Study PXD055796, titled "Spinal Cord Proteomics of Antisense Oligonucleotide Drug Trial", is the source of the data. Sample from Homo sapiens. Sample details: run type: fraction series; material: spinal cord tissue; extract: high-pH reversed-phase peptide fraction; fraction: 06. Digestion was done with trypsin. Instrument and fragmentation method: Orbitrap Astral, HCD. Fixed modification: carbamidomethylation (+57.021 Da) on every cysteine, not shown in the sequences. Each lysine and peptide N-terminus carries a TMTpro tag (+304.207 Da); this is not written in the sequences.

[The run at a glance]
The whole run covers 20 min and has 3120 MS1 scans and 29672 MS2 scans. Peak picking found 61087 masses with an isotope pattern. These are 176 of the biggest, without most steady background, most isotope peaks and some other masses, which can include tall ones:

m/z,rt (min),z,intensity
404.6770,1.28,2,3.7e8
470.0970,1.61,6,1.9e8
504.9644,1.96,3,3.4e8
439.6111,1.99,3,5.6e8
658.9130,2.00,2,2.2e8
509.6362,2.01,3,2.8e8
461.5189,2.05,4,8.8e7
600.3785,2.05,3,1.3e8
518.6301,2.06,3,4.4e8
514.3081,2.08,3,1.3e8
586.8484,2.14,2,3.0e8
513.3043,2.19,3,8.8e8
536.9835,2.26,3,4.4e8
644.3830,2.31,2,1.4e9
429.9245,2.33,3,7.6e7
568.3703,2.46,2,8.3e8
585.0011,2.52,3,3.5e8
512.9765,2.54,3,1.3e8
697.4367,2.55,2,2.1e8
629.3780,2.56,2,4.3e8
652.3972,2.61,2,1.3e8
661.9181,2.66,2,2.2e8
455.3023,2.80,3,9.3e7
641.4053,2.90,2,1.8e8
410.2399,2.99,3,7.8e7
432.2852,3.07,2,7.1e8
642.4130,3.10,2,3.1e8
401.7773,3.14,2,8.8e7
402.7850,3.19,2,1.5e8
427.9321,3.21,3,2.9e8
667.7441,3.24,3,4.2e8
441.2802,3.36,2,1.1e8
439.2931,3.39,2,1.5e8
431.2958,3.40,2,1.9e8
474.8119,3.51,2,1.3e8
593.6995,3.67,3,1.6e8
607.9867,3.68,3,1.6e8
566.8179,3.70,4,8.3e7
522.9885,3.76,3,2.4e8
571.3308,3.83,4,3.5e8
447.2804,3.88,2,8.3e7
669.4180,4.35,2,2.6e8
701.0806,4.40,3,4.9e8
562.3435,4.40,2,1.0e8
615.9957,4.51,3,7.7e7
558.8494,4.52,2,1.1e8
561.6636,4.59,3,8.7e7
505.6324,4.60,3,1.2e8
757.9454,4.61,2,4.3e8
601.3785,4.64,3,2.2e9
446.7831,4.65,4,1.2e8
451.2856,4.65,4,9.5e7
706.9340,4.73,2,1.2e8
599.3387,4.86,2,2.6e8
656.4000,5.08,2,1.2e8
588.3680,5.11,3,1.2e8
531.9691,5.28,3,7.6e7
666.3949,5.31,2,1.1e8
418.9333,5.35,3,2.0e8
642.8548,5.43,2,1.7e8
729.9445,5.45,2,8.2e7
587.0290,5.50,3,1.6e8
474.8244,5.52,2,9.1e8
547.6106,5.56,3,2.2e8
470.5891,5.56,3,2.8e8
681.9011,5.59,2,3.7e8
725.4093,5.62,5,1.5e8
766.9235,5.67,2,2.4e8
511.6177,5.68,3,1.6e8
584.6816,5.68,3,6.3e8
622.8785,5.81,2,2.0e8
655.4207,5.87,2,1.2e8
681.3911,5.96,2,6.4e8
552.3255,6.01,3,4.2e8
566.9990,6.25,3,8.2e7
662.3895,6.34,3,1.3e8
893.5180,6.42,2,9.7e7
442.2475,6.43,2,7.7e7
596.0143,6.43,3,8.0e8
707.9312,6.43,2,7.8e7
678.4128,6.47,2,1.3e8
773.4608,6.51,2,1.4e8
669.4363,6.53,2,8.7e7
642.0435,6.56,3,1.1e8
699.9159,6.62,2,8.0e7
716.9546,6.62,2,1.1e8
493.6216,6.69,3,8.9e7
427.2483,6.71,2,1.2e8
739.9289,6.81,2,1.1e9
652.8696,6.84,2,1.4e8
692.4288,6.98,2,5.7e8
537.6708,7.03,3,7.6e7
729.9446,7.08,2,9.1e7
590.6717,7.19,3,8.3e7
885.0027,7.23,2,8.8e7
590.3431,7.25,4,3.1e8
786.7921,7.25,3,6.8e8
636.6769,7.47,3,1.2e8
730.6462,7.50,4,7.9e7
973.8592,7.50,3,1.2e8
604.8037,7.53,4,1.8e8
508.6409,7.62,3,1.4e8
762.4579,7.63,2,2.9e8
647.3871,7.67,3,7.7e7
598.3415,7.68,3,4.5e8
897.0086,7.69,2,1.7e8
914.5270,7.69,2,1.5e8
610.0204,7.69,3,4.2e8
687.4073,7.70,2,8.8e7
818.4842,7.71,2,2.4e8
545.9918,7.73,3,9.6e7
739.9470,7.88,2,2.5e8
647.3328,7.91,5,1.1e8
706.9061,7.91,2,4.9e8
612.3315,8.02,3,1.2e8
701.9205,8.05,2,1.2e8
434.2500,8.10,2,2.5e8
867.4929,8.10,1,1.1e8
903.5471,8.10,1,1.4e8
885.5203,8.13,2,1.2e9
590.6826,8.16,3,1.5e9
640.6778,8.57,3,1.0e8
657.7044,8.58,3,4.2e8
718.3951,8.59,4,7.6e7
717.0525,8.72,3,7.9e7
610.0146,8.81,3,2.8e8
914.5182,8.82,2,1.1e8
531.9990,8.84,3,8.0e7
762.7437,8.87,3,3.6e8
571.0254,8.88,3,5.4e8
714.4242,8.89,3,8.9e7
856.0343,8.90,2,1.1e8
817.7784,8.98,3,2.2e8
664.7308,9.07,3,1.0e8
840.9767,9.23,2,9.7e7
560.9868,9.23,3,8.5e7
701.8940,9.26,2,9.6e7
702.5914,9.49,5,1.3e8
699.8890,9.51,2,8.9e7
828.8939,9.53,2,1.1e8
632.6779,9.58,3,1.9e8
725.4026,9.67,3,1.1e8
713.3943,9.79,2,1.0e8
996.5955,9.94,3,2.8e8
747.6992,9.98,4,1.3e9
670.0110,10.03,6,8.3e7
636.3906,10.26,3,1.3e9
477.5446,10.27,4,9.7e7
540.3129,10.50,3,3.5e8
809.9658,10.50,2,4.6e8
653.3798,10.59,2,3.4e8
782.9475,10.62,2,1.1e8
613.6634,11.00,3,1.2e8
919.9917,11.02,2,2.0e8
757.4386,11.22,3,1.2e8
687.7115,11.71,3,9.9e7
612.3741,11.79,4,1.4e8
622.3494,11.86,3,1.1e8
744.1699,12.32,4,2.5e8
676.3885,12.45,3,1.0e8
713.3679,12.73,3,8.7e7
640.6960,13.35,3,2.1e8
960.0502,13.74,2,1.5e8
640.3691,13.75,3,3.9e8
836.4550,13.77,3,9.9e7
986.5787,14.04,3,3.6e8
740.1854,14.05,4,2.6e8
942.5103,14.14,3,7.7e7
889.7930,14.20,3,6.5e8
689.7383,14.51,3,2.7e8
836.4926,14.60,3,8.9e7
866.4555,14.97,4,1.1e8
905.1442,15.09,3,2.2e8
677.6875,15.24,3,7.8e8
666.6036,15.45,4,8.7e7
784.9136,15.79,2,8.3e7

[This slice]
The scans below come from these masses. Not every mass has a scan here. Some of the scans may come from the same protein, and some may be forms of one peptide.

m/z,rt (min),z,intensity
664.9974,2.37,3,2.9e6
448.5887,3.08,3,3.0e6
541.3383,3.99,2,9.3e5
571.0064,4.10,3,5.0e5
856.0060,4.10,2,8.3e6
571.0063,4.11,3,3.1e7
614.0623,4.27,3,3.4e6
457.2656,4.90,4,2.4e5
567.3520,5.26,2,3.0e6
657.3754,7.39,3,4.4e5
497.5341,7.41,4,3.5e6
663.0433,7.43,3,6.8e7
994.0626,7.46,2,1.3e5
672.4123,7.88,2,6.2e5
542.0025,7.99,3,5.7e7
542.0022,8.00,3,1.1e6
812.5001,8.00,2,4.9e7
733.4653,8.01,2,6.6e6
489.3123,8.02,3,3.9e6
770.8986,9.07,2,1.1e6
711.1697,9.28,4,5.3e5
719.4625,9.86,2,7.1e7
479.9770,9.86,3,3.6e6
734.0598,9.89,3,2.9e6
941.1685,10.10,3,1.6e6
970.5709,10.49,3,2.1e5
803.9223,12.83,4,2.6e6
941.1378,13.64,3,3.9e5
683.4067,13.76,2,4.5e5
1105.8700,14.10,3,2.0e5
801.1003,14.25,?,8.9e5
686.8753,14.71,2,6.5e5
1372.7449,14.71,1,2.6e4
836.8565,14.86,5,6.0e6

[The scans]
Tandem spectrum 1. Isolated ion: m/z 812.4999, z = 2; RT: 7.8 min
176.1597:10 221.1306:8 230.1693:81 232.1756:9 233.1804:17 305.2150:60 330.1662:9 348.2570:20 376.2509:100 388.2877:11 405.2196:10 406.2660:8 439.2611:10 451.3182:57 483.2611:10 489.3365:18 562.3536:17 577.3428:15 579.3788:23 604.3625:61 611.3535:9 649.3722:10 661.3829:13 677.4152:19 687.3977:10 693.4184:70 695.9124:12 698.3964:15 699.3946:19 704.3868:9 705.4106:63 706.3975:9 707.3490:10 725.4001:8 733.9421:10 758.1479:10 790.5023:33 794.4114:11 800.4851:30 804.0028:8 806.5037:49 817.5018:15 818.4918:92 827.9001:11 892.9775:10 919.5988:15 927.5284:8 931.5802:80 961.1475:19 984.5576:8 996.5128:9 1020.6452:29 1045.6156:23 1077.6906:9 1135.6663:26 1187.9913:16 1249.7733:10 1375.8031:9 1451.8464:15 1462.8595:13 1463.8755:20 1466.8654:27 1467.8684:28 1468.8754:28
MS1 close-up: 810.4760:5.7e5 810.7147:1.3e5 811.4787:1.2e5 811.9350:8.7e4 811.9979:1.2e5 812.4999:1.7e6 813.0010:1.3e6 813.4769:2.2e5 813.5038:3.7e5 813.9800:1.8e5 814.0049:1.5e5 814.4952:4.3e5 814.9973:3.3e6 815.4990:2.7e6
Annotated peaks:
- y(1) +K, 451.3182
- y(2) +Q, 579.3788
- y(3) +N, 693.4184
- y(4) +I, 806.5037
- y(5) +I, 919.5988
- y(6) +T, 1020.6452
- y(7) +D, 1135.6663
- b(1) +A, 376.2509
- b(2) +I, 489.3365
- b(3) +D, 604.3625
- b(4) +T, 705.4106
- b(5) +I, 818.4918
- b(6) +I, 931.5802
- b(7) +N, 1045.6156
- y(2)-NH3, 562.3536
- b(4)-H2O, 687.3977
- b(5)-H2O, 800.4851
- a(1), 348.2570
- a(4), 677.4152
- a(5), 790.5023
- internal IDT, 330.1662
- intact tag, 305.2150
Best match: AIDTIINQK [0.99]
Source protein: ATP synthase F(1) complex subunit alpha, mitochondrial (ATP5F1A, P25705)

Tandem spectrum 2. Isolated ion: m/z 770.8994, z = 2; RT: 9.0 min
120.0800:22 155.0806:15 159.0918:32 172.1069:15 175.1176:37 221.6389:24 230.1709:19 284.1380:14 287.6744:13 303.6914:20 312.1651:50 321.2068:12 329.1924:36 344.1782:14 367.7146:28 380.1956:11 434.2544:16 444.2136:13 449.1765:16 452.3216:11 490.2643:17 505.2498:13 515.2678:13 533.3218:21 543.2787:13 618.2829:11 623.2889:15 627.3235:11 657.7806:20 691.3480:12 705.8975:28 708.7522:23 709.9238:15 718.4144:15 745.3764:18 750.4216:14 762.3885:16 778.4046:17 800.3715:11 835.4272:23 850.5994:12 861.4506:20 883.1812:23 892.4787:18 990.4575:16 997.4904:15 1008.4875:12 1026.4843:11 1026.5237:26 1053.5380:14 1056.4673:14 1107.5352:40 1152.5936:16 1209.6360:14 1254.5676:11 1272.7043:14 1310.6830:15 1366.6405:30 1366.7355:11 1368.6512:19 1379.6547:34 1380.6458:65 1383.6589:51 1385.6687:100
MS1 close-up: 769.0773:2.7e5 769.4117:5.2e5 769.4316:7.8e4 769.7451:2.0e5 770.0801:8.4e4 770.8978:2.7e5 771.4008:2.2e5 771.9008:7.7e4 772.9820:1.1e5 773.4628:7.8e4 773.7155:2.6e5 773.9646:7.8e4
Annotated peaks:
- y(1) +R, 175.1176
- y(3) +PG, 329.1924
- y(4) +W, 515.2678
- y(9), 1107.5352
- b(1) +E, 434.2544
- b(2) +V, 533.3218
- b(4) +MN, 778.4046
- b(6) +TF, 1026.5237
- y(3)-NH3, 312.1651
- y(6)-H2O, 745.3764
- y(8)-H2O, 990.4575
- b(5)-H2O, 861.4506
- prec-NH3(2+), 762.3885
- immonium F, 120.0800
- immonium W, 159.0918
Best match: EVMNTFWPGR [0.99]
Source protein: Sacsin (SACS, Q9NZJ4)

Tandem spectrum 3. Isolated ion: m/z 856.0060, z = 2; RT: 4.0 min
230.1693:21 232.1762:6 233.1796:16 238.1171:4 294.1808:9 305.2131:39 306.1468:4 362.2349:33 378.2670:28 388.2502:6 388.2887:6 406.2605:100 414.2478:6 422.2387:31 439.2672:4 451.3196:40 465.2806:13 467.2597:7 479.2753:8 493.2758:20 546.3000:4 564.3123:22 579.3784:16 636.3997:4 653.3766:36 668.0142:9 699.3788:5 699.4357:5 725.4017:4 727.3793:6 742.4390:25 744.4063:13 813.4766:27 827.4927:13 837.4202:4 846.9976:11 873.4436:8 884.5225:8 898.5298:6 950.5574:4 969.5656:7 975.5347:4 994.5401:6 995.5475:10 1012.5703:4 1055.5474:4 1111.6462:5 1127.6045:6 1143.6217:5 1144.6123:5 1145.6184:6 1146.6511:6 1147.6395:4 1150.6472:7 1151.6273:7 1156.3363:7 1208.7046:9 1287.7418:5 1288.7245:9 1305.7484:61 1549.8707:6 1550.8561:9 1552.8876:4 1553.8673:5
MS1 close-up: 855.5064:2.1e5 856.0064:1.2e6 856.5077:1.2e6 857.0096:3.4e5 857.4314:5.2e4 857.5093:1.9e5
Annotated peaks:
- y(1) +K, 451.3196
- y(2) +Q, 579.3784
- y(3) +Y, 742.4390
- y(4) +A, 813.4766
- y(5) +A, 884.5225
- y(6) +Q, 1012.5703
- y(7) +V, 1111.6462
- y(8) +P, 1208.7046
- y(9) +P, 1305.7484
- y(9)(2+), 653.3766
- b(1) +T, 406.2605
- b(4) +PPV, 699.4357
- b(5) +Q, 827.4927
- b(6) +A, 898.5298
- b(7) +A, 969.5656
- y(6)-NH3, 995.5475
- y(9)-NH3, 1288.7245
- a(1), 378.2670
- prec-H2O(2+), 846.9976
- internal PPV, 294.1808
- internal AAY, 306.1468
- internal PPVQ, 422.2387
- internal PVQAA, 467.2597
- internal PPVQA, 493.2758
- internal PPVQAA, 564.3123
- intact tag, 305.2131
Best match: TPPVQAAYQK [0.99]
Source protein: Hemoglobin subunit beta (HBB, P68871) (or a close relative)

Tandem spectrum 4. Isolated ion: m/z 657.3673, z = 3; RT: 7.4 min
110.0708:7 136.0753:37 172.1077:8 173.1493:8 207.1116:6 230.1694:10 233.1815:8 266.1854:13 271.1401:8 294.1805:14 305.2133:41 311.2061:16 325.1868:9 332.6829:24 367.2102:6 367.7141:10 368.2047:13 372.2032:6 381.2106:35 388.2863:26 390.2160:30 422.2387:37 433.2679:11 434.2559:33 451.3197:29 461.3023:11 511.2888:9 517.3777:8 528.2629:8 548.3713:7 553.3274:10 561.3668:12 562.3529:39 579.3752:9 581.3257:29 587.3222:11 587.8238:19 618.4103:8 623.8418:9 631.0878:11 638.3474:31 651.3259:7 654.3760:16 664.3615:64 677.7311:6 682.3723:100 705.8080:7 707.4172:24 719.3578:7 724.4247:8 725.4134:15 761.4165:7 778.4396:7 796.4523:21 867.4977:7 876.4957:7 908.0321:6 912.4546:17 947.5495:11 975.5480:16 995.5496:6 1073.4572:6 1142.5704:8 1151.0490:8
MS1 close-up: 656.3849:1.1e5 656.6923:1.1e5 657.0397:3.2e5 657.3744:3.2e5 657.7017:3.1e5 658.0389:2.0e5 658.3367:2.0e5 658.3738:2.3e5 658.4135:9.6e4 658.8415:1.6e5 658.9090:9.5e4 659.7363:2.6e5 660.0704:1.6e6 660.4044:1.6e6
Annotated peaks:
- y(1) +K, 451.3197
- y(2) +Q[Ammonia-loss], 562.3529
- y(3) +Y, 725.4134
- y(4) +A, 796.4523
- y(5) +A, 867.4977
- y(6) +Q, 995.5496
- b(1) +E, 434.2559
- b(2) +F, 581.3257
- b(3) +T, 682.3723
- b(6) +PPV, 975.5480
- y(4)-H2O, 778.4396
- y(4)-NH3(2+), 390.2160
- y(8)-NH3(2+), 587.8238
- b(3)-H2O, 664.3615
- b(4)-H2O, 761.4165
- a(2), 553.3274
- a(3), 654.3760
- a(6), 947.5495
- internal QAA, 271.1401
- internal PPV, 294.1805
- internal PVQ, 325.1868
- internal PPVQ, 422.2387
- immonium Y, 136.0753
- intact tag, 305.2133
Best match: EFTPPVQAAYQ[Ammonia-loss]K [0.50]
Source protein: Hemoglobin subunit beta (HBB, P68871) (or a close relative), if the peptide is right

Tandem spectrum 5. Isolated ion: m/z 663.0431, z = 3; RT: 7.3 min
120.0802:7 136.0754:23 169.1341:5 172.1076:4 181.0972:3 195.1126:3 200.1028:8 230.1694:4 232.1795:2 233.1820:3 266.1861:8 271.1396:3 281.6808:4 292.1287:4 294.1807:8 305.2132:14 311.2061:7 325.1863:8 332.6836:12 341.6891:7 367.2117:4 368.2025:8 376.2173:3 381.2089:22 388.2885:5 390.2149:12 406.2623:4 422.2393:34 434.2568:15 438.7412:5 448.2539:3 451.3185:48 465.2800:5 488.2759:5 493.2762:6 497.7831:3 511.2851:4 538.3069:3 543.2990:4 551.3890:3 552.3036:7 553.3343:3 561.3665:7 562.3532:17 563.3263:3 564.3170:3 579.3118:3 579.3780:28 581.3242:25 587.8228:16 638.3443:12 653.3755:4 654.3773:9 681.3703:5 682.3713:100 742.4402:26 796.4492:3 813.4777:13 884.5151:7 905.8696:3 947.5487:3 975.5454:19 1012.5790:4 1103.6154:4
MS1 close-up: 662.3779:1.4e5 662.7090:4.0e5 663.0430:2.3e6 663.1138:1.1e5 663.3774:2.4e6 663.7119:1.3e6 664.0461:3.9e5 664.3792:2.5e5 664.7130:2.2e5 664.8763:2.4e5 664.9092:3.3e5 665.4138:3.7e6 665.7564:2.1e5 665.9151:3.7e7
Against scan 3, this peptide measures about 276.11 Da heavier. The peaks in common include that scan's y(1), y(2), y(3), y(4), y(5), y(6) and y(9)(2+). Moved by the same mass: that scan's b(1) to 682.3713 (b(3) here), b(4) to 975.5454 (b(6) here).
Annotated peaks:
- y(1) +K, 451.3185
- y(2) +Q, 579.3780
- y(3) +Y, 742.4402
- y(4) +A, 813.4777
- y(5) +A, 884.5151
- y(6) +Q, 1012.5790
- y(9)(2+) +PPV, 653.3755
- b(1) +E, 434.2568
- b(2) +F, 581.3242
- b(3) +T, 682.3713
- b(6) +PPV, 975.5454
- y(2)-H2O, 561.3665
- y(2)-NH3, 562.3532
- y(2)-NH3(2+), 281.6808
- y(4)-NH3, 796.4492
- a(1), 406.2623
- a(2), 553.3343
- a(3), 654.3773
- a(6), 947.5487
- internal QA-CO, 172.1076
- internal PP, 195.1126
- internal QA, 200.1028
- internal QAA, 271.1396
- internal YQ, 292.1287
- internal PPV, 294.1807
- internal PVQ, 325.1863
- internal PPVQ, 422.2393
- internal PPVQA, 493.2762
- internal PPVQAA, 564.3170
- immonium F, 120.0802
- immonium Y, 136.0754
- intact tag, 305.2132
Best match: EFTPPVQAAYQK [0.99]
Source protein: Hemoglobin subunit beta (HBB, P68871) (or a close relative)

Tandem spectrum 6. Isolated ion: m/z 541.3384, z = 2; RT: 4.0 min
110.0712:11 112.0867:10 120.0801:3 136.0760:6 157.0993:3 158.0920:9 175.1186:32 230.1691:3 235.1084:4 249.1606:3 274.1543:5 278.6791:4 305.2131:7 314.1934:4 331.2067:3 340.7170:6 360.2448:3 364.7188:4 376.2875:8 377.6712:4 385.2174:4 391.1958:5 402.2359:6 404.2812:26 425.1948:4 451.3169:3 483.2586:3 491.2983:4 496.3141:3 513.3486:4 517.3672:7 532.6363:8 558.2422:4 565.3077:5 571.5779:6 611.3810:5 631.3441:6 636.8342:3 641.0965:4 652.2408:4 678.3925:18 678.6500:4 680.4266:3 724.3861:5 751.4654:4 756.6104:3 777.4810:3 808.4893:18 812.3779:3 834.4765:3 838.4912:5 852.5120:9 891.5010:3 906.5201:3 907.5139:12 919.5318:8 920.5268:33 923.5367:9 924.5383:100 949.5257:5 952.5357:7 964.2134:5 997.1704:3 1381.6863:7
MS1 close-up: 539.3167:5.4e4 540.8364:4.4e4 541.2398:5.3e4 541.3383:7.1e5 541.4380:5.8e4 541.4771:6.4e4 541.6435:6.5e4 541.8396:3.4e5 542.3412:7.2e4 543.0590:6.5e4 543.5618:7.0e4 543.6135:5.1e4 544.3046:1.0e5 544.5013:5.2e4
Annotated peaks:
- y(1) +R, 175.1186
- y(3) +GV, 331.2067
- y(5) +YA, 565.3077
- y(6) +I, 678.3925
- b(1) +V, 404.2812
- b(2) +I, 517.3672
- b(3) +Y, 680.4266
- b(4) +A, 751.4654
- b(5) +G, 808.4893
- y(1)-NH3, 158.0920
- y(4)-NH3, 385.2174
- a(1), 376.2875
- internal YAGV, 391.1958
- immonium R-NH3, 112.0867
- immonium Y, 136.0760
- intact tag, 305.2131
Best match: VIYAGVR [0.99]
Source protein: ATP synthase F(1) complex subunit alpha, mitochondrial (ATP5F1A, P25705)

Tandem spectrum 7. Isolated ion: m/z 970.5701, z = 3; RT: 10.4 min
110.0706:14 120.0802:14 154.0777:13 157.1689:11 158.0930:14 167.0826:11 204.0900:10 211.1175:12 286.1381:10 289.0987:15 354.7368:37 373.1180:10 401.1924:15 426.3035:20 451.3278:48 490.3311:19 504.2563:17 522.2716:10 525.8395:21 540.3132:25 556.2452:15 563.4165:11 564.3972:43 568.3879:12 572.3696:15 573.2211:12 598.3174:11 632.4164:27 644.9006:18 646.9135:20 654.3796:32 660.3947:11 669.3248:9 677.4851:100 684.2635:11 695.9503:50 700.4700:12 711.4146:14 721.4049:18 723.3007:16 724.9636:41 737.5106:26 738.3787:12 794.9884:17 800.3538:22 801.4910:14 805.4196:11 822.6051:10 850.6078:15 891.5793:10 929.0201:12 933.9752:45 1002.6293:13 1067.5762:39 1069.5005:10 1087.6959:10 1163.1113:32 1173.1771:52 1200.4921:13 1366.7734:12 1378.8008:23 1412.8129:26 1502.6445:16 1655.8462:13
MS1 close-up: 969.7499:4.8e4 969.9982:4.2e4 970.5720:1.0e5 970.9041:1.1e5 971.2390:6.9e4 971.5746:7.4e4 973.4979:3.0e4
Annotated peaks:
- y(1) +K, 451.3278
- y(2) +L, 564.3972
- y(3) +L, 677.4851
- y(5) +DV, 891.5793
- b(1) +K, 737.5106
- b(2) +I, 850.6078
- b(3)(2+) +E, 490.3311
- b(4)(2+) +A, 525.8395
- b(7)(2+) +LQV, 695.9503
- b(14)(2+), 1067.5762
- y(6)-NH3, 1002.6293
- a(2), 822.6051
- internal CPD, 373.1180
Best match: KIEALQVGACPDQDVLLK [0.99]
Source protein: Sacsin (SACS, Q9NZJ4)

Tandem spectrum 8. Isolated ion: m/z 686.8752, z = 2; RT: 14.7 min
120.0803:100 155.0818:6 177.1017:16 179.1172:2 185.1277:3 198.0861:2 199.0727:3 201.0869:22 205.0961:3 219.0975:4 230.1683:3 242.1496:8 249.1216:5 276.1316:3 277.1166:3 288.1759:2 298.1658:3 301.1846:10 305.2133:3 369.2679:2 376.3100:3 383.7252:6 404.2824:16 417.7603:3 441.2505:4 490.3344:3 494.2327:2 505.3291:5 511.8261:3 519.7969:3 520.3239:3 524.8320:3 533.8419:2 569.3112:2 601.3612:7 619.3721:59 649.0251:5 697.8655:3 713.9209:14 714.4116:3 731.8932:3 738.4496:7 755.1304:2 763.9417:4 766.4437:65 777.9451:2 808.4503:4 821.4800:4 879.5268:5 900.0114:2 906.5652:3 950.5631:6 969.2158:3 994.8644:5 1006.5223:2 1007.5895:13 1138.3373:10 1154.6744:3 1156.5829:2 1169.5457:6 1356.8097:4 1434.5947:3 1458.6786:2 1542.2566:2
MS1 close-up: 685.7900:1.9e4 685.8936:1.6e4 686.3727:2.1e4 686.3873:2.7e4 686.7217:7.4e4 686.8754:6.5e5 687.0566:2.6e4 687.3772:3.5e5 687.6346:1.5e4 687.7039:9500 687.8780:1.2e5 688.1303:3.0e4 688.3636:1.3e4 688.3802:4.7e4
Annotated peaks:
- y(2) +EA, 219.0975
- y(5) +AGF, 494.2327
- b(1) +V, 404.2824
- b(2) +T, 505.3291
- b(3) +N, 619.3721
- b(4) +F, 766.4437
- b(5) +L, 879.5268
- b(6) +A, 950.5631
- b(7) +G, 1007.5895
- y(2)-H2O, 201.0869
- b(3)-H2O, 601.3612
- a(4), 738.4496
- internal GF-CO, 177.1017
- internal LA, 185.1277
- internal GF, 205.0961
- internal LAG, 242.1496
- internal FE-CO, 249.1216
- internal FE, 277.1166
- immonium F, 120.0803
- intact tag, 305.2133
Best match: VTNFLAGFEA [0.99]
Source protein: ATP synthase F(1) complex subunit alpha, mitochondrial (ATP5F1A, P25705)

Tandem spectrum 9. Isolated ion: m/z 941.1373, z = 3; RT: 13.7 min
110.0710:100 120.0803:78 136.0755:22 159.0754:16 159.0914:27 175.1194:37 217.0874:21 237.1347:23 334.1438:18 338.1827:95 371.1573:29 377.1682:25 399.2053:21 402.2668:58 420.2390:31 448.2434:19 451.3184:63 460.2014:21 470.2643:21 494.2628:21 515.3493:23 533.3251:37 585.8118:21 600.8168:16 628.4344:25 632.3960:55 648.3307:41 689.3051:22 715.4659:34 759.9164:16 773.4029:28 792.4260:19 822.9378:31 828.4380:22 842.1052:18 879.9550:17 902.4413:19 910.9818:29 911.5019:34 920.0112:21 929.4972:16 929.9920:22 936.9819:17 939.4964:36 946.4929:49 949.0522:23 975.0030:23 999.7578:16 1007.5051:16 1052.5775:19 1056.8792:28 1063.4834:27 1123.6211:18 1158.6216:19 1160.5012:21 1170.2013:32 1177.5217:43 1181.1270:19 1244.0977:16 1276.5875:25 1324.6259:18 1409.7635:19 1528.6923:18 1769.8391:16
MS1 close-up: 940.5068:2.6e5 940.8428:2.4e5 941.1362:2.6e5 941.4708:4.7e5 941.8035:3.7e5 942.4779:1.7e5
Annotated peaks:
- y(1) +R, 175.1194
- y(2) +Y, 338.1827
- y(8), 1063.4834
- y(9) +N, 1177.5217
- y(10) +V, 1276.5875
- y(12) +DH, 1528.6923
- y(14) +QL, 1769.8391
- b(1) +D, 420.2390
- b(2) +L, 533.3251
- b(3) +V, 632.3960
- b(4) +C, 792.4260
- b(5) +F, 939.4964
- b(6) +L, 1052.5775
- b(10)(2+), 773.4029
- b(11)(2+) +V, 822.9378
- b(12)(2+) +N, 879.9550
- b(13)(2+) +V, 929.4972
- y(9)-NH3, 1160.5012
- a(5), 911.5019
- internal HV, 237.1347
- internal LQLD, 470.2643
- immonium H, 110.0710
- immonium F, 120.0803
- immonium Y, 136.0755
- b(13)(2+) M+1, 929.9920
Best match: DLVCFLQLDHVNVYYGQDYR [0.99]
Source protein: Ras-associated and pleckstrin homology domains-containing protein 1 (RAPH1, Q70E73)

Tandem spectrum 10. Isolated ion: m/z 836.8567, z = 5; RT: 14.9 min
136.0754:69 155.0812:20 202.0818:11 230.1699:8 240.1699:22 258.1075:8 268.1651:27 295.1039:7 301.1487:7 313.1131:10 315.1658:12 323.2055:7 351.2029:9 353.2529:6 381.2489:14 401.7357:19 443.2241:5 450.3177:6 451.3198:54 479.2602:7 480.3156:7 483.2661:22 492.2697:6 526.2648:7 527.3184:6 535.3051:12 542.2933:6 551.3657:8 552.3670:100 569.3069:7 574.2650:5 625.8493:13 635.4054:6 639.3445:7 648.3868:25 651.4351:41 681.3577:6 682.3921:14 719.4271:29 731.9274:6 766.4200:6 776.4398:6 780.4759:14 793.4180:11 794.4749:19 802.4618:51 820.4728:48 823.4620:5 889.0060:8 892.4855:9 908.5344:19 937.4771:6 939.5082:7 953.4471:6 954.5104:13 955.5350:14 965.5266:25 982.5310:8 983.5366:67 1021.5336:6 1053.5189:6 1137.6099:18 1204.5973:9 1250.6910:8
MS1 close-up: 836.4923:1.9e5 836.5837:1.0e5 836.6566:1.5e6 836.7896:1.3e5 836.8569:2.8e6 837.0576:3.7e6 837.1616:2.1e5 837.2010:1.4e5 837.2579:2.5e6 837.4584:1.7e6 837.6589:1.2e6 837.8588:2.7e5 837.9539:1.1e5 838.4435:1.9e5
Annotated peaks:
- y(1) +K, 451.3198
- y(2) +T, 552.3670
- y(3) +V, 651.4351
- y(4) +E, 780.4759
- y(6) +AG, 908.5344
- b(2) +TE, 535.3051
- b(3) +L, 648.3868
- b(4) +A, 719.4271
- b(5) +T, 820.4728
- b(6) +Y, 983.5366
- b(8) +PG, 1137.6099
- b(9) +I, 1250.6910
- b(5)-H2O, 802.4618
- b(6)-H2O, 965.5266
- a(6), 955.5350
- internal PG, 155.0812
- internal SN, 202.0818
- internal AGE, 258.1075
- internal PGI, 268.1651
- internal VSN, 301.1487
- internal SNI, 315.1658
- internal PGPV, 351.2029
- internal PGII, 381.2489
- internal QSNI, 443.2241
- internal PGPVQ, 479.2602
- internal PGIIV, 480.3156
- internal PVQSN, 526.2648
- internal PVQSNI, 639.3445
- immonium Y, 136.0754
Best match: TELATYPGIIVSNICPGPVQSNIVENSLAGEVTK isolated at M+1 [0.90]
Source protein: Dehydrogenase/reductase SDR family member 7 (DHRS7, Q9Y394)

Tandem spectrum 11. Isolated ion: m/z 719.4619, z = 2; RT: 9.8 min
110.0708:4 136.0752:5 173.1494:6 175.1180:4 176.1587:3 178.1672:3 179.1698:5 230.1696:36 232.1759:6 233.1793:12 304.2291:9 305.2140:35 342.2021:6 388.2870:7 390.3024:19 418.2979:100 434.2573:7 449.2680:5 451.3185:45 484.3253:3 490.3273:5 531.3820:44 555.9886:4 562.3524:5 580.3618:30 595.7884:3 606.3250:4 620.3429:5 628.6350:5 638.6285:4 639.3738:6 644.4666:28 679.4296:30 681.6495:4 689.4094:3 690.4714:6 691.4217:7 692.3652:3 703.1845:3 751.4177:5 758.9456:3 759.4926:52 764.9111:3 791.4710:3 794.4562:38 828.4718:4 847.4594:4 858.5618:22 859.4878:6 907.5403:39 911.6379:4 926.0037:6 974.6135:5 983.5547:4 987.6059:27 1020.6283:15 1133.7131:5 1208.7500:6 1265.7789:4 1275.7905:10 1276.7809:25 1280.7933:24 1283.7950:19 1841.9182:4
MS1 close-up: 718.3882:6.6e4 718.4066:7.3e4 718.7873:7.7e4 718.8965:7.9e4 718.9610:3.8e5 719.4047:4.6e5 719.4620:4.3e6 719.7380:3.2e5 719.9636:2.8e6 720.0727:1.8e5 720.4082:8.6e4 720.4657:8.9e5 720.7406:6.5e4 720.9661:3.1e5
Annotated peaks:
- y(1) +K, 451.3185
- y(2) +E, 580.3618
- y(3) +V, 679.4296
- y(4) +D, 794.4562
- y(5) +L, 907.5403
- y(6) +I, 1020.6283
- b(1) +L, 418.2979
- b(2) +I, 531.3820
- b(3) +L, 644.4666
- b(4) +D, 759.4926
- b(5) +V, 858.5618
- b(6) +E, 987.6059
- y(2)-H2O, 562.3524
- a(1), 390.3024
- internal ILD, 342.2021
- intact tag, 305.2140
Best match: LILDVEK [0.98]
Source protein: Synaptic vesicle membrane protein VAT-1 homolog-like (VAT1L, Q9HCJ6)

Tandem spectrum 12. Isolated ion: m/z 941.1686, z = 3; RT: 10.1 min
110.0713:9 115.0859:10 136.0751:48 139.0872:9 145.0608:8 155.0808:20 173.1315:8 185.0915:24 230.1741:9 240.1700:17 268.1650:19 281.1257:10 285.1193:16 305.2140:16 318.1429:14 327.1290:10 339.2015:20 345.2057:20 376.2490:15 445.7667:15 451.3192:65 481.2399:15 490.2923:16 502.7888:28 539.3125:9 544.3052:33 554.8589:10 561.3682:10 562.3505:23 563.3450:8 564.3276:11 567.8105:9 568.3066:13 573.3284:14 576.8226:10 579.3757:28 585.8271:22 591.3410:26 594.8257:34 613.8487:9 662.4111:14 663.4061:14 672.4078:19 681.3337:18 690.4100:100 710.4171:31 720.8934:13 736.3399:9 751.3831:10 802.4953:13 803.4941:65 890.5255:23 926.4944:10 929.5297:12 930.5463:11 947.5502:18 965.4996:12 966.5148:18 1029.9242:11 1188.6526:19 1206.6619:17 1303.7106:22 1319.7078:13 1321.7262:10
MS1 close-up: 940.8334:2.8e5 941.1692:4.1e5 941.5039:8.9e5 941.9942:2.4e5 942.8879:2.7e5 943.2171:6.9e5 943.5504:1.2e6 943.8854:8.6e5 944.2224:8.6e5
Annotated peaks:
- y(1) +K, 451.3192
- y(2) +Q, 579.3757
- y(3) +M, 710.4171
- b(1) +A, 376.2490
- b(2) +N, 490.2923
- b(3) +T, 591.3410
- b(4) +V, 690.4100
- b(5) +L, 803.4941
- b(6) +S, 890.5255
- b(7) +G, 947.5502
- y(2)-H2O, 561.3682
- y(2)-NH3, 562.3505
- b(3)-H2O, 573.3284
- b(7)-H2O, 929.5297
- a(3), 563.3450
- a(4), 662.4111
- internal SG, 145.0608
- immonium Y, 136.0751
- intact tag, 305.2140
Best match: ANTVLSGGSTMYP[Oxidation]GIADRMQK [0.60]; alternatively ANTVLSGGSTM[Oxidation]YPGIADRMQK [0.35]
Too few site-determining ions to place the modification firmly.
Source protein: Beta-actin-like protein 2 (ACTBL2, Q562R1)

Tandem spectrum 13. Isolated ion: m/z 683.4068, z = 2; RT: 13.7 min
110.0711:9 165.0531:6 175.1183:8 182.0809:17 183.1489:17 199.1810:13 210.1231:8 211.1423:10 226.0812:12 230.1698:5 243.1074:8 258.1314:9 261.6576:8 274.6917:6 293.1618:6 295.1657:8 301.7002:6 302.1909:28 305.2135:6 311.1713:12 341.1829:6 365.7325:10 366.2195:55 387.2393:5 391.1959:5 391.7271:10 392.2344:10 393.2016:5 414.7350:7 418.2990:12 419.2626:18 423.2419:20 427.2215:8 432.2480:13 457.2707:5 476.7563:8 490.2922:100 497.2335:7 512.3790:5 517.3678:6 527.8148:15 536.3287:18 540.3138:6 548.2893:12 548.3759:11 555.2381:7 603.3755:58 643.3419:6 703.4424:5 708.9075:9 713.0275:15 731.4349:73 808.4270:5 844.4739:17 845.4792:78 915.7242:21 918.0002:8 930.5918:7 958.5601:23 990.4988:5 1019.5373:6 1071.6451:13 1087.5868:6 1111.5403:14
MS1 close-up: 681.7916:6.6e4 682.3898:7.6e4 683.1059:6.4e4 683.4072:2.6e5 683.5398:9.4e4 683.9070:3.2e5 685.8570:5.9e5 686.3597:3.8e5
Annotated peaks:
- y(1) +Y, 182.0809
- y(2) +L, 295.1657
- b(2) +NA, 490.2922
- b(3) +L, 603.3755
- b(4) +Q, 731.4349
- b(5) +N, 845.4792
- b(6) +I, 958.5601
- b(7) +I, 1071.6451
- a(4), 703.4424
- internal QN, 243.1074
- intact tag, 305.2135
Best match: NALQNIILY [0.99]
Source protein: Periostin (POSTN, Q15063)

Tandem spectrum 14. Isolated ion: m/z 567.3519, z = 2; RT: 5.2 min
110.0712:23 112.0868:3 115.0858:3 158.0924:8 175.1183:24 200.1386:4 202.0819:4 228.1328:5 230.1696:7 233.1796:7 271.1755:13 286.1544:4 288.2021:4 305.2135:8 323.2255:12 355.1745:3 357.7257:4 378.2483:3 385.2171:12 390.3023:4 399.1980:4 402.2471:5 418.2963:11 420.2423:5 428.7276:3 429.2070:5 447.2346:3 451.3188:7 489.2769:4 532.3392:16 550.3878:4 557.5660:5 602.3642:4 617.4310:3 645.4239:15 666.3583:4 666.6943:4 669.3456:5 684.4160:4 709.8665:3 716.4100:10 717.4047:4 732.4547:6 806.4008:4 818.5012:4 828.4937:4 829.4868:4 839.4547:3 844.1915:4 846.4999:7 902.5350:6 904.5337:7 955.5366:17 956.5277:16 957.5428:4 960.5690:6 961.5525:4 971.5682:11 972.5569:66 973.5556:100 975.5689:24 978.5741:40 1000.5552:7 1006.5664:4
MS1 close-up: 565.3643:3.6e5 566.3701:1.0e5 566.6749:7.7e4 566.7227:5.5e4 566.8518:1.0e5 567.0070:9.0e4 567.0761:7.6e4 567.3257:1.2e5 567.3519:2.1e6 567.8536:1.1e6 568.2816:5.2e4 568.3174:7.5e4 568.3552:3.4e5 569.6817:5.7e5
Annotated peaks:
- y(1) +R, 175.1183
- y(2) +I, 288.2021
- y(3) +N, 402.2471
- y(4) +S, 489.2769
- y(5) +L, 602.3642
- y(6) +N, 716.4100
- b(1) +I, 418.2963
- b(2) +N, 532.3392
- b(3) +L, 645.4239
- b(4) +S, 732.4547
- b(5) +N, 846.4999
- y(1)-NH3, 158.0924
- y(2)-NH3, 271.1755
- y(3)-NH3, 385.2171
- b(5)-H2O, 828.4937
- a(1), 390.3023
- a(3), 617.4310
- a(5), 818.5012
- internal NLSN, 429.2070
- immonium R-NH3, 112.0868
- intact tag, 305.2135
Best match: INLSNIR [0.99]
Source protein: Staphylococcal nuclease domain-containing protein 1 (SND1, Q7KZF4)

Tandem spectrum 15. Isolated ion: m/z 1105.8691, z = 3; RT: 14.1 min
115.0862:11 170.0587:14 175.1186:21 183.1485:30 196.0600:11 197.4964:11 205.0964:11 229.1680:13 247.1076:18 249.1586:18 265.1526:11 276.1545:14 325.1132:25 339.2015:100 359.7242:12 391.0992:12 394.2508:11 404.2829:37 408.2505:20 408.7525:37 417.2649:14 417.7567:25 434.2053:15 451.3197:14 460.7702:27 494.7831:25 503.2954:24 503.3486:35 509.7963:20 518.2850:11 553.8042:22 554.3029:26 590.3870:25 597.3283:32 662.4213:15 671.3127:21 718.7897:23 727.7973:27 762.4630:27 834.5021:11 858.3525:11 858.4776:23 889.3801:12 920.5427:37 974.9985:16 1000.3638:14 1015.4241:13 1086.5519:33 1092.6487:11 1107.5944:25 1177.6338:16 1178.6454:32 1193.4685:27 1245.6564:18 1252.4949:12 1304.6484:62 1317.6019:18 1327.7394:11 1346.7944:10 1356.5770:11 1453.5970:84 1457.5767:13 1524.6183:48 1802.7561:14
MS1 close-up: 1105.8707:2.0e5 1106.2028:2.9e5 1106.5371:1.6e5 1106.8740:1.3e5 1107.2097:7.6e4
Annotated peaks:
- y(1) +R, 175.1186
- y(5), 671.3127
- y(7) +SM, 889.3801
- y(10) +SGC, 1193.4685
- y(12) +PY, 1453.5970
- y(13) +A, 1524.6183
- b(1) +V, 404.2829
- b(2) +V, 503.3486
- b(3) +S, 590.3870
- b(5) +AT, 762.4630
- b(7) +AS, 920.5427
- b(10) +DAA, 1177.6338
- y(12)-NH3(2+), 718.7897
- internal PLQ, 339.2015
Best match: VVSATASDAAPLQYLAPYSGCSMGEYFR [0.90]
Source protein: ATP synthase F(1) complex subunit alpha, mitochondrial (ATP5F1A, P25705)

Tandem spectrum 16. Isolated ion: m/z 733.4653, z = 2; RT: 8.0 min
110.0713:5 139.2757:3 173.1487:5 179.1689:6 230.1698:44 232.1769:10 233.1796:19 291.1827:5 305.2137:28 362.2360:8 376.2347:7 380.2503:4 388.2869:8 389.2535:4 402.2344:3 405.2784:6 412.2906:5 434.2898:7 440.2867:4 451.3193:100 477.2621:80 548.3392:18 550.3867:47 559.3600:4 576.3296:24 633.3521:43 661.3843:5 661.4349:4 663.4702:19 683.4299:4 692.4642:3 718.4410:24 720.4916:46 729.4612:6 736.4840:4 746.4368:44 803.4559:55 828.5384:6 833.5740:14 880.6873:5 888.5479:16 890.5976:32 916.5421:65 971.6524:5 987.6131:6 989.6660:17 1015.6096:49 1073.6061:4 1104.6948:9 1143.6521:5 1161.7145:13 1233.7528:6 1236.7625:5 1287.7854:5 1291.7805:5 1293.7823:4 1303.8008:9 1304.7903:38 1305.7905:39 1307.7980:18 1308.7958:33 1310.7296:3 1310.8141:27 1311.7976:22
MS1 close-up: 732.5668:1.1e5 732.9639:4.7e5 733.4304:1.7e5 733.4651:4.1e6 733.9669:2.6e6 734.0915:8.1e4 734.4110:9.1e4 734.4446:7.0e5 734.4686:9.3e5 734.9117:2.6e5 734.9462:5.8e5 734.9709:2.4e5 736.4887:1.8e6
Annotated peaks:
- y(1) +K, 451.3193
- y(2) +V, 550.3867
- y(3) +L, 663.4702
- y(4) +G, 720.4916
- y(5) +L, 833.5740
- y(6) +G, 890.5976
- y(7) +V, 989.6660
- y(8) +D, 1104.6948
- b(1) +G, 362.2360
- b(2) +D, 477.2621
- b(3) +V, 576.3296
- b(4) +G, 633.3521
- b(5) +L, 746.4368
- b(6) +G, 803.4559
- b(7) +L, 916.5421
- b(8) +V, 1015.6096
- y(1)-NH3, 434.2898
- a(3), 548.3392
- a(5), 718.4410
- a(7), 888.5479
- a(8), 987.6131
- intact tag, 305.2137
Best match: GDVGLGLVK [0.99]
Source protein: Staphylococcal nuclease domain-containing protein 1 (SND1, Q7KZF4)

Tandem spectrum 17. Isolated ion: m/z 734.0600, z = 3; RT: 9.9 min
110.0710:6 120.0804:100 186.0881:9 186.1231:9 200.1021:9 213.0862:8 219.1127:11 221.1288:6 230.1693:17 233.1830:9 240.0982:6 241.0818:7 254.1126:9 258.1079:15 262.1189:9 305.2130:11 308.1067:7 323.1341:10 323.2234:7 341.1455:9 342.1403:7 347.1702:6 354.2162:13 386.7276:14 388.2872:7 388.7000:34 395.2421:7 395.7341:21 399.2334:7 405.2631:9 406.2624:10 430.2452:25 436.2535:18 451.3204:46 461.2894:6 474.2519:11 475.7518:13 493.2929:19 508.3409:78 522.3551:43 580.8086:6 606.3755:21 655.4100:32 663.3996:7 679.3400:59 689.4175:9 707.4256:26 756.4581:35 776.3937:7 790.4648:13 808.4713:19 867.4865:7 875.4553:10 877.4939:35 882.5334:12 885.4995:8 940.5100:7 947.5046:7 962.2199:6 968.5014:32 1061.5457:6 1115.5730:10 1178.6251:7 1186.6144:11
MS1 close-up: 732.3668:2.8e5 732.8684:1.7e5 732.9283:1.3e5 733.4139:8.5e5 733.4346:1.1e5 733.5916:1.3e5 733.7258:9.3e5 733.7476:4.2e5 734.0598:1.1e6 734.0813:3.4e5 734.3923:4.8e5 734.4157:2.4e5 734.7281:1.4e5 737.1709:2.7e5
Annotated peaks:
- y(1) +K, 451.3204
- y(2) +G, 508.3409
- y(3) +F, 655.4100
- y(4) +T, 756.4581
- y(5) +E, 885.4995
- b(1) +T, 406.2624
- b(2) +S, 493.2929
- b(3) +L, 606.3755
- b(4) +T, 707.4256
- b(5) +T, 808.4713
- b(6) +C, 968.5014
- b(7) +F, 1115.5730
- b(8) +A, 1186.6144
- y(5)-H2O, 867.4865
- b(4)-H2O, 689.4175
- b(5)-H2O, 790.4648
- a(6), 940.5100
- internal AQ, 200.1021
- internal FA, 219.1127
- internal QE-H2O, 240.0982
- internal QE, 258.1079
- internal CF, 308.1067
- internal FAQ, 347.1702
- immonium F, 120.0804
- intact tag, 305.2130
Best match: TSLTTCFAQETFGK isolated at M+1 [0.99]
Source protein: Ras-related protein Rab-28 (RAB28, P51157)

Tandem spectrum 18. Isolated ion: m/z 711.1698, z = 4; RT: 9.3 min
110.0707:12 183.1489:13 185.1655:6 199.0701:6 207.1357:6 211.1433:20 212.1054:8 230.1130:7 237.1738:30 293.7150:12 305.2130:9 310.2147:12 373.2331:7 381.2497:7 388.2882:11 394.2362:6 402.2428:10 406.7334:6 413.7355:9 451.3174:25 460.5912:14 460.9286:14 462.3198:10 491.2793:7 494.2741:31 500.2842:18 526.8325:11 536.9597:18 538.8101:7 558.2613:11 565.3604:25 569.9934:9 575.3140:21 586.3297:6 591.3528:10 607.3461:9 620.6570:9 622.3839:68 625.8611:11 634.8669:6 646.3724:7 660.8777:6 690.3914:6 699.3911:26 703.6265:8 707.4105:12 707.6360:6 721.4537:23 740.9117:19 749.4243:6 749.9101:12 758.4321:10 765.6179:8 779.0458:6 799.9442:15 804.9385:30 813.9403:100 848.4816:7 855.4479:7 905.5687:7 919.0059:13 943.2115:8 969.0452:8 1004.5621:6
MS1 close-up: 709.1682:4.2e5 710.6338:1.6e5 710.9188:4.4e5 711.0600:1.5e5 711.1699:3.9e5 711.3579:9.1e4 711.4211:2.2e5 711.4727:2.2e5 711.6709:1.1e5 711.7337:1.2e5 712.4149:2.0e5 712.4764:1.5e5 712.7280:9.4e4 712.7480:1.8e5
Annotated peaks:
- y(1) +K, 451.3174
- y(2) +N, 565.3604
- y(3) +G, 622.3839
- y(4) +V, 721.4537
- y(6) +AL, 905.5687
- b(4)(2+), 526.8325
- b(5)(2+) +E, 591.3528
- b(6)(2+) +S, 634.8669
- b(7)(2+) +E, 699.3911
- b(8)(2+) +T, 749.9101
- b(9)(2+) +Q, 813.9403
- b(11)(2+) +PL, 919.0059
- b(6)-H2O(2+), 625.8611
- b(7)-H2O(2+), 690.3914
- b(8)-H2O(2+), 740.9117
- b(9)-H2O(2+), 804.9385
- internal PL-CO, 183.1489
- internal PL, 211.1433
- internal TQ, 230.1130
- internal PLVA, 381.2497
- intact tag, 305.2130
Best match: KVSEESETQPLVALVGNK isolated at M+1 [0.99]
Source protein: Ras-related protein Rab-28 (RAB28, P51157)

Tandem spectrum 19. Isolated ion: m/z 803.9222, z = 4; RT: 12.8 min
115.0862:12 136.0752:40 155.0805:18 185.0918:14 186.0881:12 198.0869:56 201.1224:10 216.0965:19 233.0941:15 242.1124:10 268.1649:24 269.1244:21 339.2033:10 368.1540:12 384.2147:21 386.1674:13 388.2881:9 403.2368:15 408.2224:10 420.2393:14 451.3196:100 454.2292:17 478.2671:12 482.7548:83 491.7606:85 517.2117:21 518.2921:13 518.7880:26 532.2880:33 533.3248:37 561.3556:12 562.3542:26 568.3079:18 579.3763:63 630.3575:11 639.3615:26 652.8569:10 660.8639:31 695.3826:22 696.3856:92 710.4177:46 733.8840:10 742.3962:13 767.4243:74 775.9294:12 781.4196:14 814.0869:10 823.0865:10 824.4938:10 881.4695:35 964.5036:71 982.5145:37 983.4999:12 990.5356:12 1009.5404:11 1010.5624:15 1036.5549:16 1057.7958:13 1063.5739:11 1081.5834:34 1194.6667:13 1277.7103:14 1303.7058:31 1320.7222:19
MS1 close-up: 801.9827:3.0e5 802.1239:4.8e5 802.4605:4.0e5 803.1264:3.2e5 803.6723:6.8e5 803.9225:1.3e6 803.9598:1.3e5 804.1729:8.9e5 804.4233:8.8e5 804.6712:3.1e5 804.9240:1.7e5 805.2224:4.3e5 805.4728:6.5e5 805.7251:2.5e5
Annotated peaks:
- y(1) +K, 451.3196
- y(2) +Q, 579.3763
- y(3) +M, 710.4177
- b(1) +D, 420.2393
- b(2) +L, 533.3248
- b(3) +Y, 696.3856
- b(4) +A, 767.4243
- b(5) +N, 881.4695
- b(6) +T, 982.5145
- b(7) +V, 1081.5834
- b(8) +L, 1194.6667
- y(2)-NH3, 562.3542
- b(6)-H2O, 964.5036
- b(7)-H2O, 1063.5739
- internal PG, 155.0805
- internal AN, 186.0881
- internal NT-H2O, 198.0869
- internal TV, 201.1224
- internal NT, 216.0965
- internal PGI, 268.1649
- internal PGIA, 339.2033
- internal PGIAD, 454.2292
- immonium Y, 136.0752
Best match: DLYANTVLSGGSTM[Oxidation]YPGIADRMQK [0.80]; alternatively DLYANTVLSGGSTMYPGIADRM[Oxidation]QK [0.05]
Too few site-determining ions to place the modification firmly.
Source protein: Beta-actin-like protein 2 (ACTBL2, Q562R1)

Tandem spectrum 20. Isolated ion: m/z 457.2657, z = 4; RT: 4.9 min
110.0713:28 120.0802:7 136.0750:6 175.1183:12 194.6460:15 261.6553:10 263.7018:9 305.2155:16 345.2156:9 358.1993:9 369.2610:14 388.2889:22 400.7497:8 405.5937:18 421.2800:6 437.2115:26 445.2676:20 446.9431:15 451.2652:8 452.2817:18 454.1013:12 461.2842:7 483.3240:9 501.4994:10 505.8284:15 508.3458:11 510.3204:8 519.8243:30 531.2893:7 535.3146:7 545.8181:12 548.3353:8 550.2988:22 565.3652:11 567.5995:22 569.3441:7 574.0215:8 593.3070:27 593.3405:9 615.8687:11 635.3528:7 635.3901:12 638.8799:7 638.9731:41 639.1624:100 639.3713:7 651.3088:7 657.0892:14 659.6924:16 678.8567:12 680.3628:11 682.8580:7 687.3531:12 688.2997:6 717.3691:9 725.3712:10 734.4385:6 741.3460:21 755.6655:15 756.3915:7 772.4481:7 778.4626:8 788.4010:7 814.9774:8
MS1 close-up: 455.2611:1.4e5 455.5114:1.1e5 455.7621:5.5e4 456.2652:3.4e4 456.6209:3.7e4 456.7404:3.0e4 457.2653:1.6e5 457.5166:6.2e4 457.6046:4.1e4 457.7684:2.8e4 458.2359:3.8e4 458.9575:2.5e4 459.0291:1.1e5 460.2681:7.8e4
Annotated peaks:
- y(1) +R, 175.1183
- y(3) +FD, 437.2115
- y(4) +L, 550.2988
- y(5) +H, 687.3531
- y(6) +T, 788.4010
- b(1)(2+) +K, 369.2610
- b(4)(2+) +DSV, 519.8243
- b(6)(2+) +TH, 638.8799
- b(3)-H2O(2+), 461.2842
- immonium H, 110.0713
- immonium F, 120.0802
- intact tag, 305.2155
Best match: KDSVTHLFDR [0.99]
Source protein: Synaptic vesicle membrane protein VAT-1 homolog-like (VAT1L, Q9HCJ6)

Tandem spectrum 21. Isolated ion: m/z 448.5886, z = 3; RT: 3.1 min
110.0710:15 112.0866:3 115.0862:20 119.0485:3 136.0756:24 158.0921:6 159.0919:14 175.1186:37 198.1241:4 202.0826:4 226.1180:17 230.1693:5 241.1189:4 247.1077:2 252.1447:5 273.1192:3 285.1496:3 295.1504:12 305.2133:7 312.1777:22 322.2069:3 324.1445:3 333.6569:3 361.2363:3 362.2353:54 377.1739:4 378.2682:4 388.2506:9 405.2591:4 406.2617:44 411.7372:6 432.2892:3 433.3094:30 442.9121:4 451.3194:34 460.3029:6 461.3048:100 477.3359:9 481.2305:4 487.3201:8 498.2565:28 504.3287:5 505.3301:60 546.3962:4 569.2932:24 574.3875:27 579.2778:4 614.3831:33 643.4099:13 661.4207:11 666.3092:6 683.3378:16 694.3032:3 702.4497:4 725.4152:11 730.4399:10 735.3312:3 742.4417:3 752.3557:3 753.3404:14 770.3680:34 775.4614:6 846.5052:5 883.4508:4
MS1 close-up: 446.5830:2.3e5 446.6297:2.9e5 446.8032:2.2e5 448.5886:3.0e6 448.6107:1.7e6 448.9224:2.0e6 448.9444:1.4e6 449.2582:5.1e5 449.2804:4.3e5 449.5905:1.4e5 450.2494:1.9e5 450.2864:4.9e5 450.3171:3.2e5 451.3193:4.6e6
Annotated peaks:
- y(1) +R, 175.1186
- y(2) +H, 312.1777
- y(3) +W, 498.2565
- y(4) +A, 569.2932
- y(4)(2+), 285.1496
- y(5) +N, 683.3378
- y(6) +S, 770.3680
- y(7) +L, 883.4508
- b(1) +G, 362.2353
- b(2) +V, 461.3048
- b(3) +L, 574.3875
- b(4) +S, 661.4207
- b(5) +N, 775.4614
- b(6) +A, 846.5052
- y(1)-NH3, 158.0921
- y(2)-NH3, 295.1504
- y(3)-NH3, 481.2305
- y(3)-NH3(2+), 241.1189
- y(5)-NH3, 666.3092
- y(5)-NH3(2+), 333.6569
- y(6)-H2O, 752.3557
- y(6)-NH3, 753.3404
- y(6)-NH3(2+), 377.1739
- b(4)-H2O, 643.4099
- a(2), 433.3094
- a(3), 546.3962
- prec-NH3(3+), 442.9121
- internal SN, 202.0826
- internal SNA, 273.1192
- internal WH, 324.1445
- immonium H, 110.0710
- immonium R-NH3, 112.0866
- immonium W, 159.0919
- intact tag, 305.2133
Best match: GVLSNAWHR [0.99]
Source protein: Sulfite oxidase, mitochondrial (SUOX, P51687)

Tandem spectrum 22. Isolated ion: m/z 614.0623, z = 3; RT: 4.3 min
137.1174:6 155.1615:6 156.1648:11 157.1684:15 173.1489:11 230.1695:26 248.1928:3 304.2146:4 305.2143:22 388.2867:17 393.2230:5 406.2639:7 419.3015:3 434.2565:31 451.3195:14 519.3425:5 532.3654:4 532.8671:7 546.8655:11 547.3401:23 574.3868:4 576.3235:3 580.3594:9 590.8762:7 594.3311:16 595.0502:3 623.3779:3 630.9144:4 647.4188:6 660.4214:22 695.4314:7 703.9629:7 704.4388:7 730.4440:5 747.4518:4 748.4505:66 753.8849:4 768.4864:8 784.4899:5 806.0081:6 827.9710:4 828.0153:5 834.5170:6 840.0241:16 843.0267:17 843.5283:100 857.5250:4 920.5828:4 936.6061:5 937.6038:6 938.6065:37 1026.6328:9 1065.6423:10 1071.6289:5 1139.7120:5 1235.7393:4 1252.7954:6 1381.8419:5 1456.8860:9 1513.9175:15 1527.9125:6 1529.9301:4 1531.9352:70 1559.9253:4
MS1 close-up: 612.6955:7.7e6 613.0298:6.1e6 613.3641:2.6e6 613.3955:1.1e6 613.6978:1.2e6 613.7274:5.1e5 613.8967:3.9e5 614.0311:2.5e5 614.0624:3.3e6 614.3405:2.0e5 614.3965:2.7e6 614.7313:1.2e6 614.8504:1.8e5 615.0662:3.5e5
Annotated peaks:
- y(1) +K, 451.3195
- y(2) +E, 580.3594
- y(4) +PA, 748.4505
- y(5)(2+) +K, 590.8762
- y(6)(2+) +I, 647.4188
- y(7)(2+) +I, 703.9629
- b(1) +E, 434.2565
- b(2) +I, 547.3401
- b(3) +I, 660.4214
- b(4)(2+) +K, 546.8655
- b(6)(2+) +PA, 630.9144
- b(7)(2+) +E, 695.4314
- y(4)-H2O, 730.4440
- a(1), 406.2639
- a(2), 519.3425
- prec(2+), 920.5828
- intact tag, 305.2143
Best match: EIIKPAEK [0.99]
Source protein: Periostin (POSTN, Q15063)

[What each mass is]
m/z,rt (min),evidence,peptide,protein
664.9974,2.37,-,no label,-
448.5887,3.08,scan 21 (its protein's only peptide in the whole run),GVLSNAWHR,SUOX (rests on one peptide)
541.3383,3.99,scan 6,VIYAGVR,ATP5F1A
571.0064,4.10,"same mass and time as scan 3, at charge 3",TPPVQAAYQK,HBB (or a close relative)
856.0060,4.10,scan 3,TPPVQAAYQK,HBB (or a close relative)
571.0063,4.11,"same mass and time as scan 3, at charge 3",TPPVQAAYQK,HBB (or a close relative)
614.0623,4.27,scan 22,EIIKPAEK,POSTN
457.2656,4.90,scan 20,KDSVTHLFDR,VAT1L
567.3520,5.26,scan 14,INLSNIR,SND1
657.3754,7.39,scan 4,EFTPPVQAAYQ[Ammonia-loss]K (uncertain),"HBB (or a close relative), if the peptide is right"
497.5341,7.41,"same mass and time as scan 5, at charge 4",EFTPPVQAAYQK,HBB (or a close relative)
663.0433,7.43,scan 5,EFTPPVQAAYQK,HBB (or a close relative)
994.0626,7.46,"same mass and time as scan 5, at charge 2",EFTPPVQAAYQK,HBB (or a close relative)
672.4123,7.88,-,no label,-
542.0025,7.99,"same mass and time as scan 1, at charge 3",AIDTIINQK,ATP5F1A
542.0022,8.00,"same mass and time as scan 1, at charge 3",AIDTIINQK,ATP5F1A
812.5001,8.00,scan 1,AIDTIINQK,ATP5F1A
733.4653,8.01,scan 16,GDVGLGLVK,SND1
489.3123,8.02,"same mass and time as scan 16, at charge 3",GDVGLGLVK,SND1
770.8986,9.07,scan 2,EVMNTFWPGR,SACS
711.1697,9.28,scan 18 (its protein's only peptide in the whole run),KVSEESETQPLVALVGNK isolated at M+1,RAB28 (rests on one peptide)
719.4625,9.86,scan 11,LILDVEK,VAT1L
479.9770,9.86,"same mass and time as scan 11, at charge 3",LILDVEK,VAT1L
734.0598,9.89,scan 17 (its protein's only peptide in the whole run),TSLTTCFAQETFGK isolated at M+1,RAB28 (rests on one peptide)
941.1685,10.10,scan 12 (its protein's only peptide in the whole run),ANTVLSGGSTMYP[Oxidation]GIADRMQK (site uncertain),ACTBL2 (rests on one peptide)
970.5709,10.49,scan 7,KIEALQVGACPDQDVLLK,SACS
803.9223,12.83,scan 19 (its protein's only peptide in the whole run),DLYANTVLSGGSTM[Oxidation]YPGIADRMQK (site uncertain),ACTBL2 (rests on one peptide)
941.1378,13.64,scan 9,DLVCFLQLDHVNVYYGQDYR,RAPH1
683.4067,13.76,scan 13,NALQNIILY,POSTN
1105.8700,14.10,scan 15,VVSATASDAAPLQYLAPYSGCSMGEYFR,ATP5F1A
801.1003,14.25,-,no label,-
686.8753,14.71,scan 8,VTNFLAGFEA,ATP5F1A
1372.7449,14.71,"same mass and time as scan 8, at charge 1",VTNFLAGFEA,ATP5F1A
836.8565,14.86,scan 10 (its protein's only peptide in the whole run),TELATYPGIIVSNICPGPVQSNIVENSLAGEVTK isolated at M+1,DHRS7 (rests on one peptide)

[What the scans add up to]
- Scans 1, 6, 8 and 15: 4 peptides of ATP synthase F(1) complex subunit alpha, mitochondrial (ATP5F1A, P25705). These scans cover residues 222-230, 274-301, 487-493 and 544-553 of its 553 residues.
- Scans 2 and 7: 2 peptides of Sacsin (SACS, Q9NZJ4). These scans cover residues 749-758 and 1109-1126 of its 4579 residues.
- Scans 3 and 5: 2 peptides of Hemoglobin subunit beta (HBB, P68871). These scans cover residues 122-133 of its 147 residues. Scan 4 may belong here too.
- Scans 11 and 20: 2 peptides of Synaptic vesicle membrane protein VAT-1 homolog-like (VAT1L, Q9HCJ6). These scans cover residues 222-231 and 376-382 of its 419 residues.
- Scans 12 and 19: 2 peptides of Beta-actin-like protein 2 (ACTBL2, Q562R1). These scans cover residues 293-316 of its 376 residues.
- Scans 13 and 22: 2 peptides of Periostin (POSTN, Q15063). These scans cover residues 490-497 and 557-565 of its 836 residues.
- Scans 14 and 16: 2 peptides of Staphylococcal nuclease domain-containing protein 1 (SND1, Q7KZF4). These scans cover residues 49-55 and 849-857 of its 910 residues.
- Scans 17 and 18: 2 peptides of Ras-related protein Rab-28 (RAB28, P51157). These scans cover residues 26-39 and 113-130 of its 221 residues.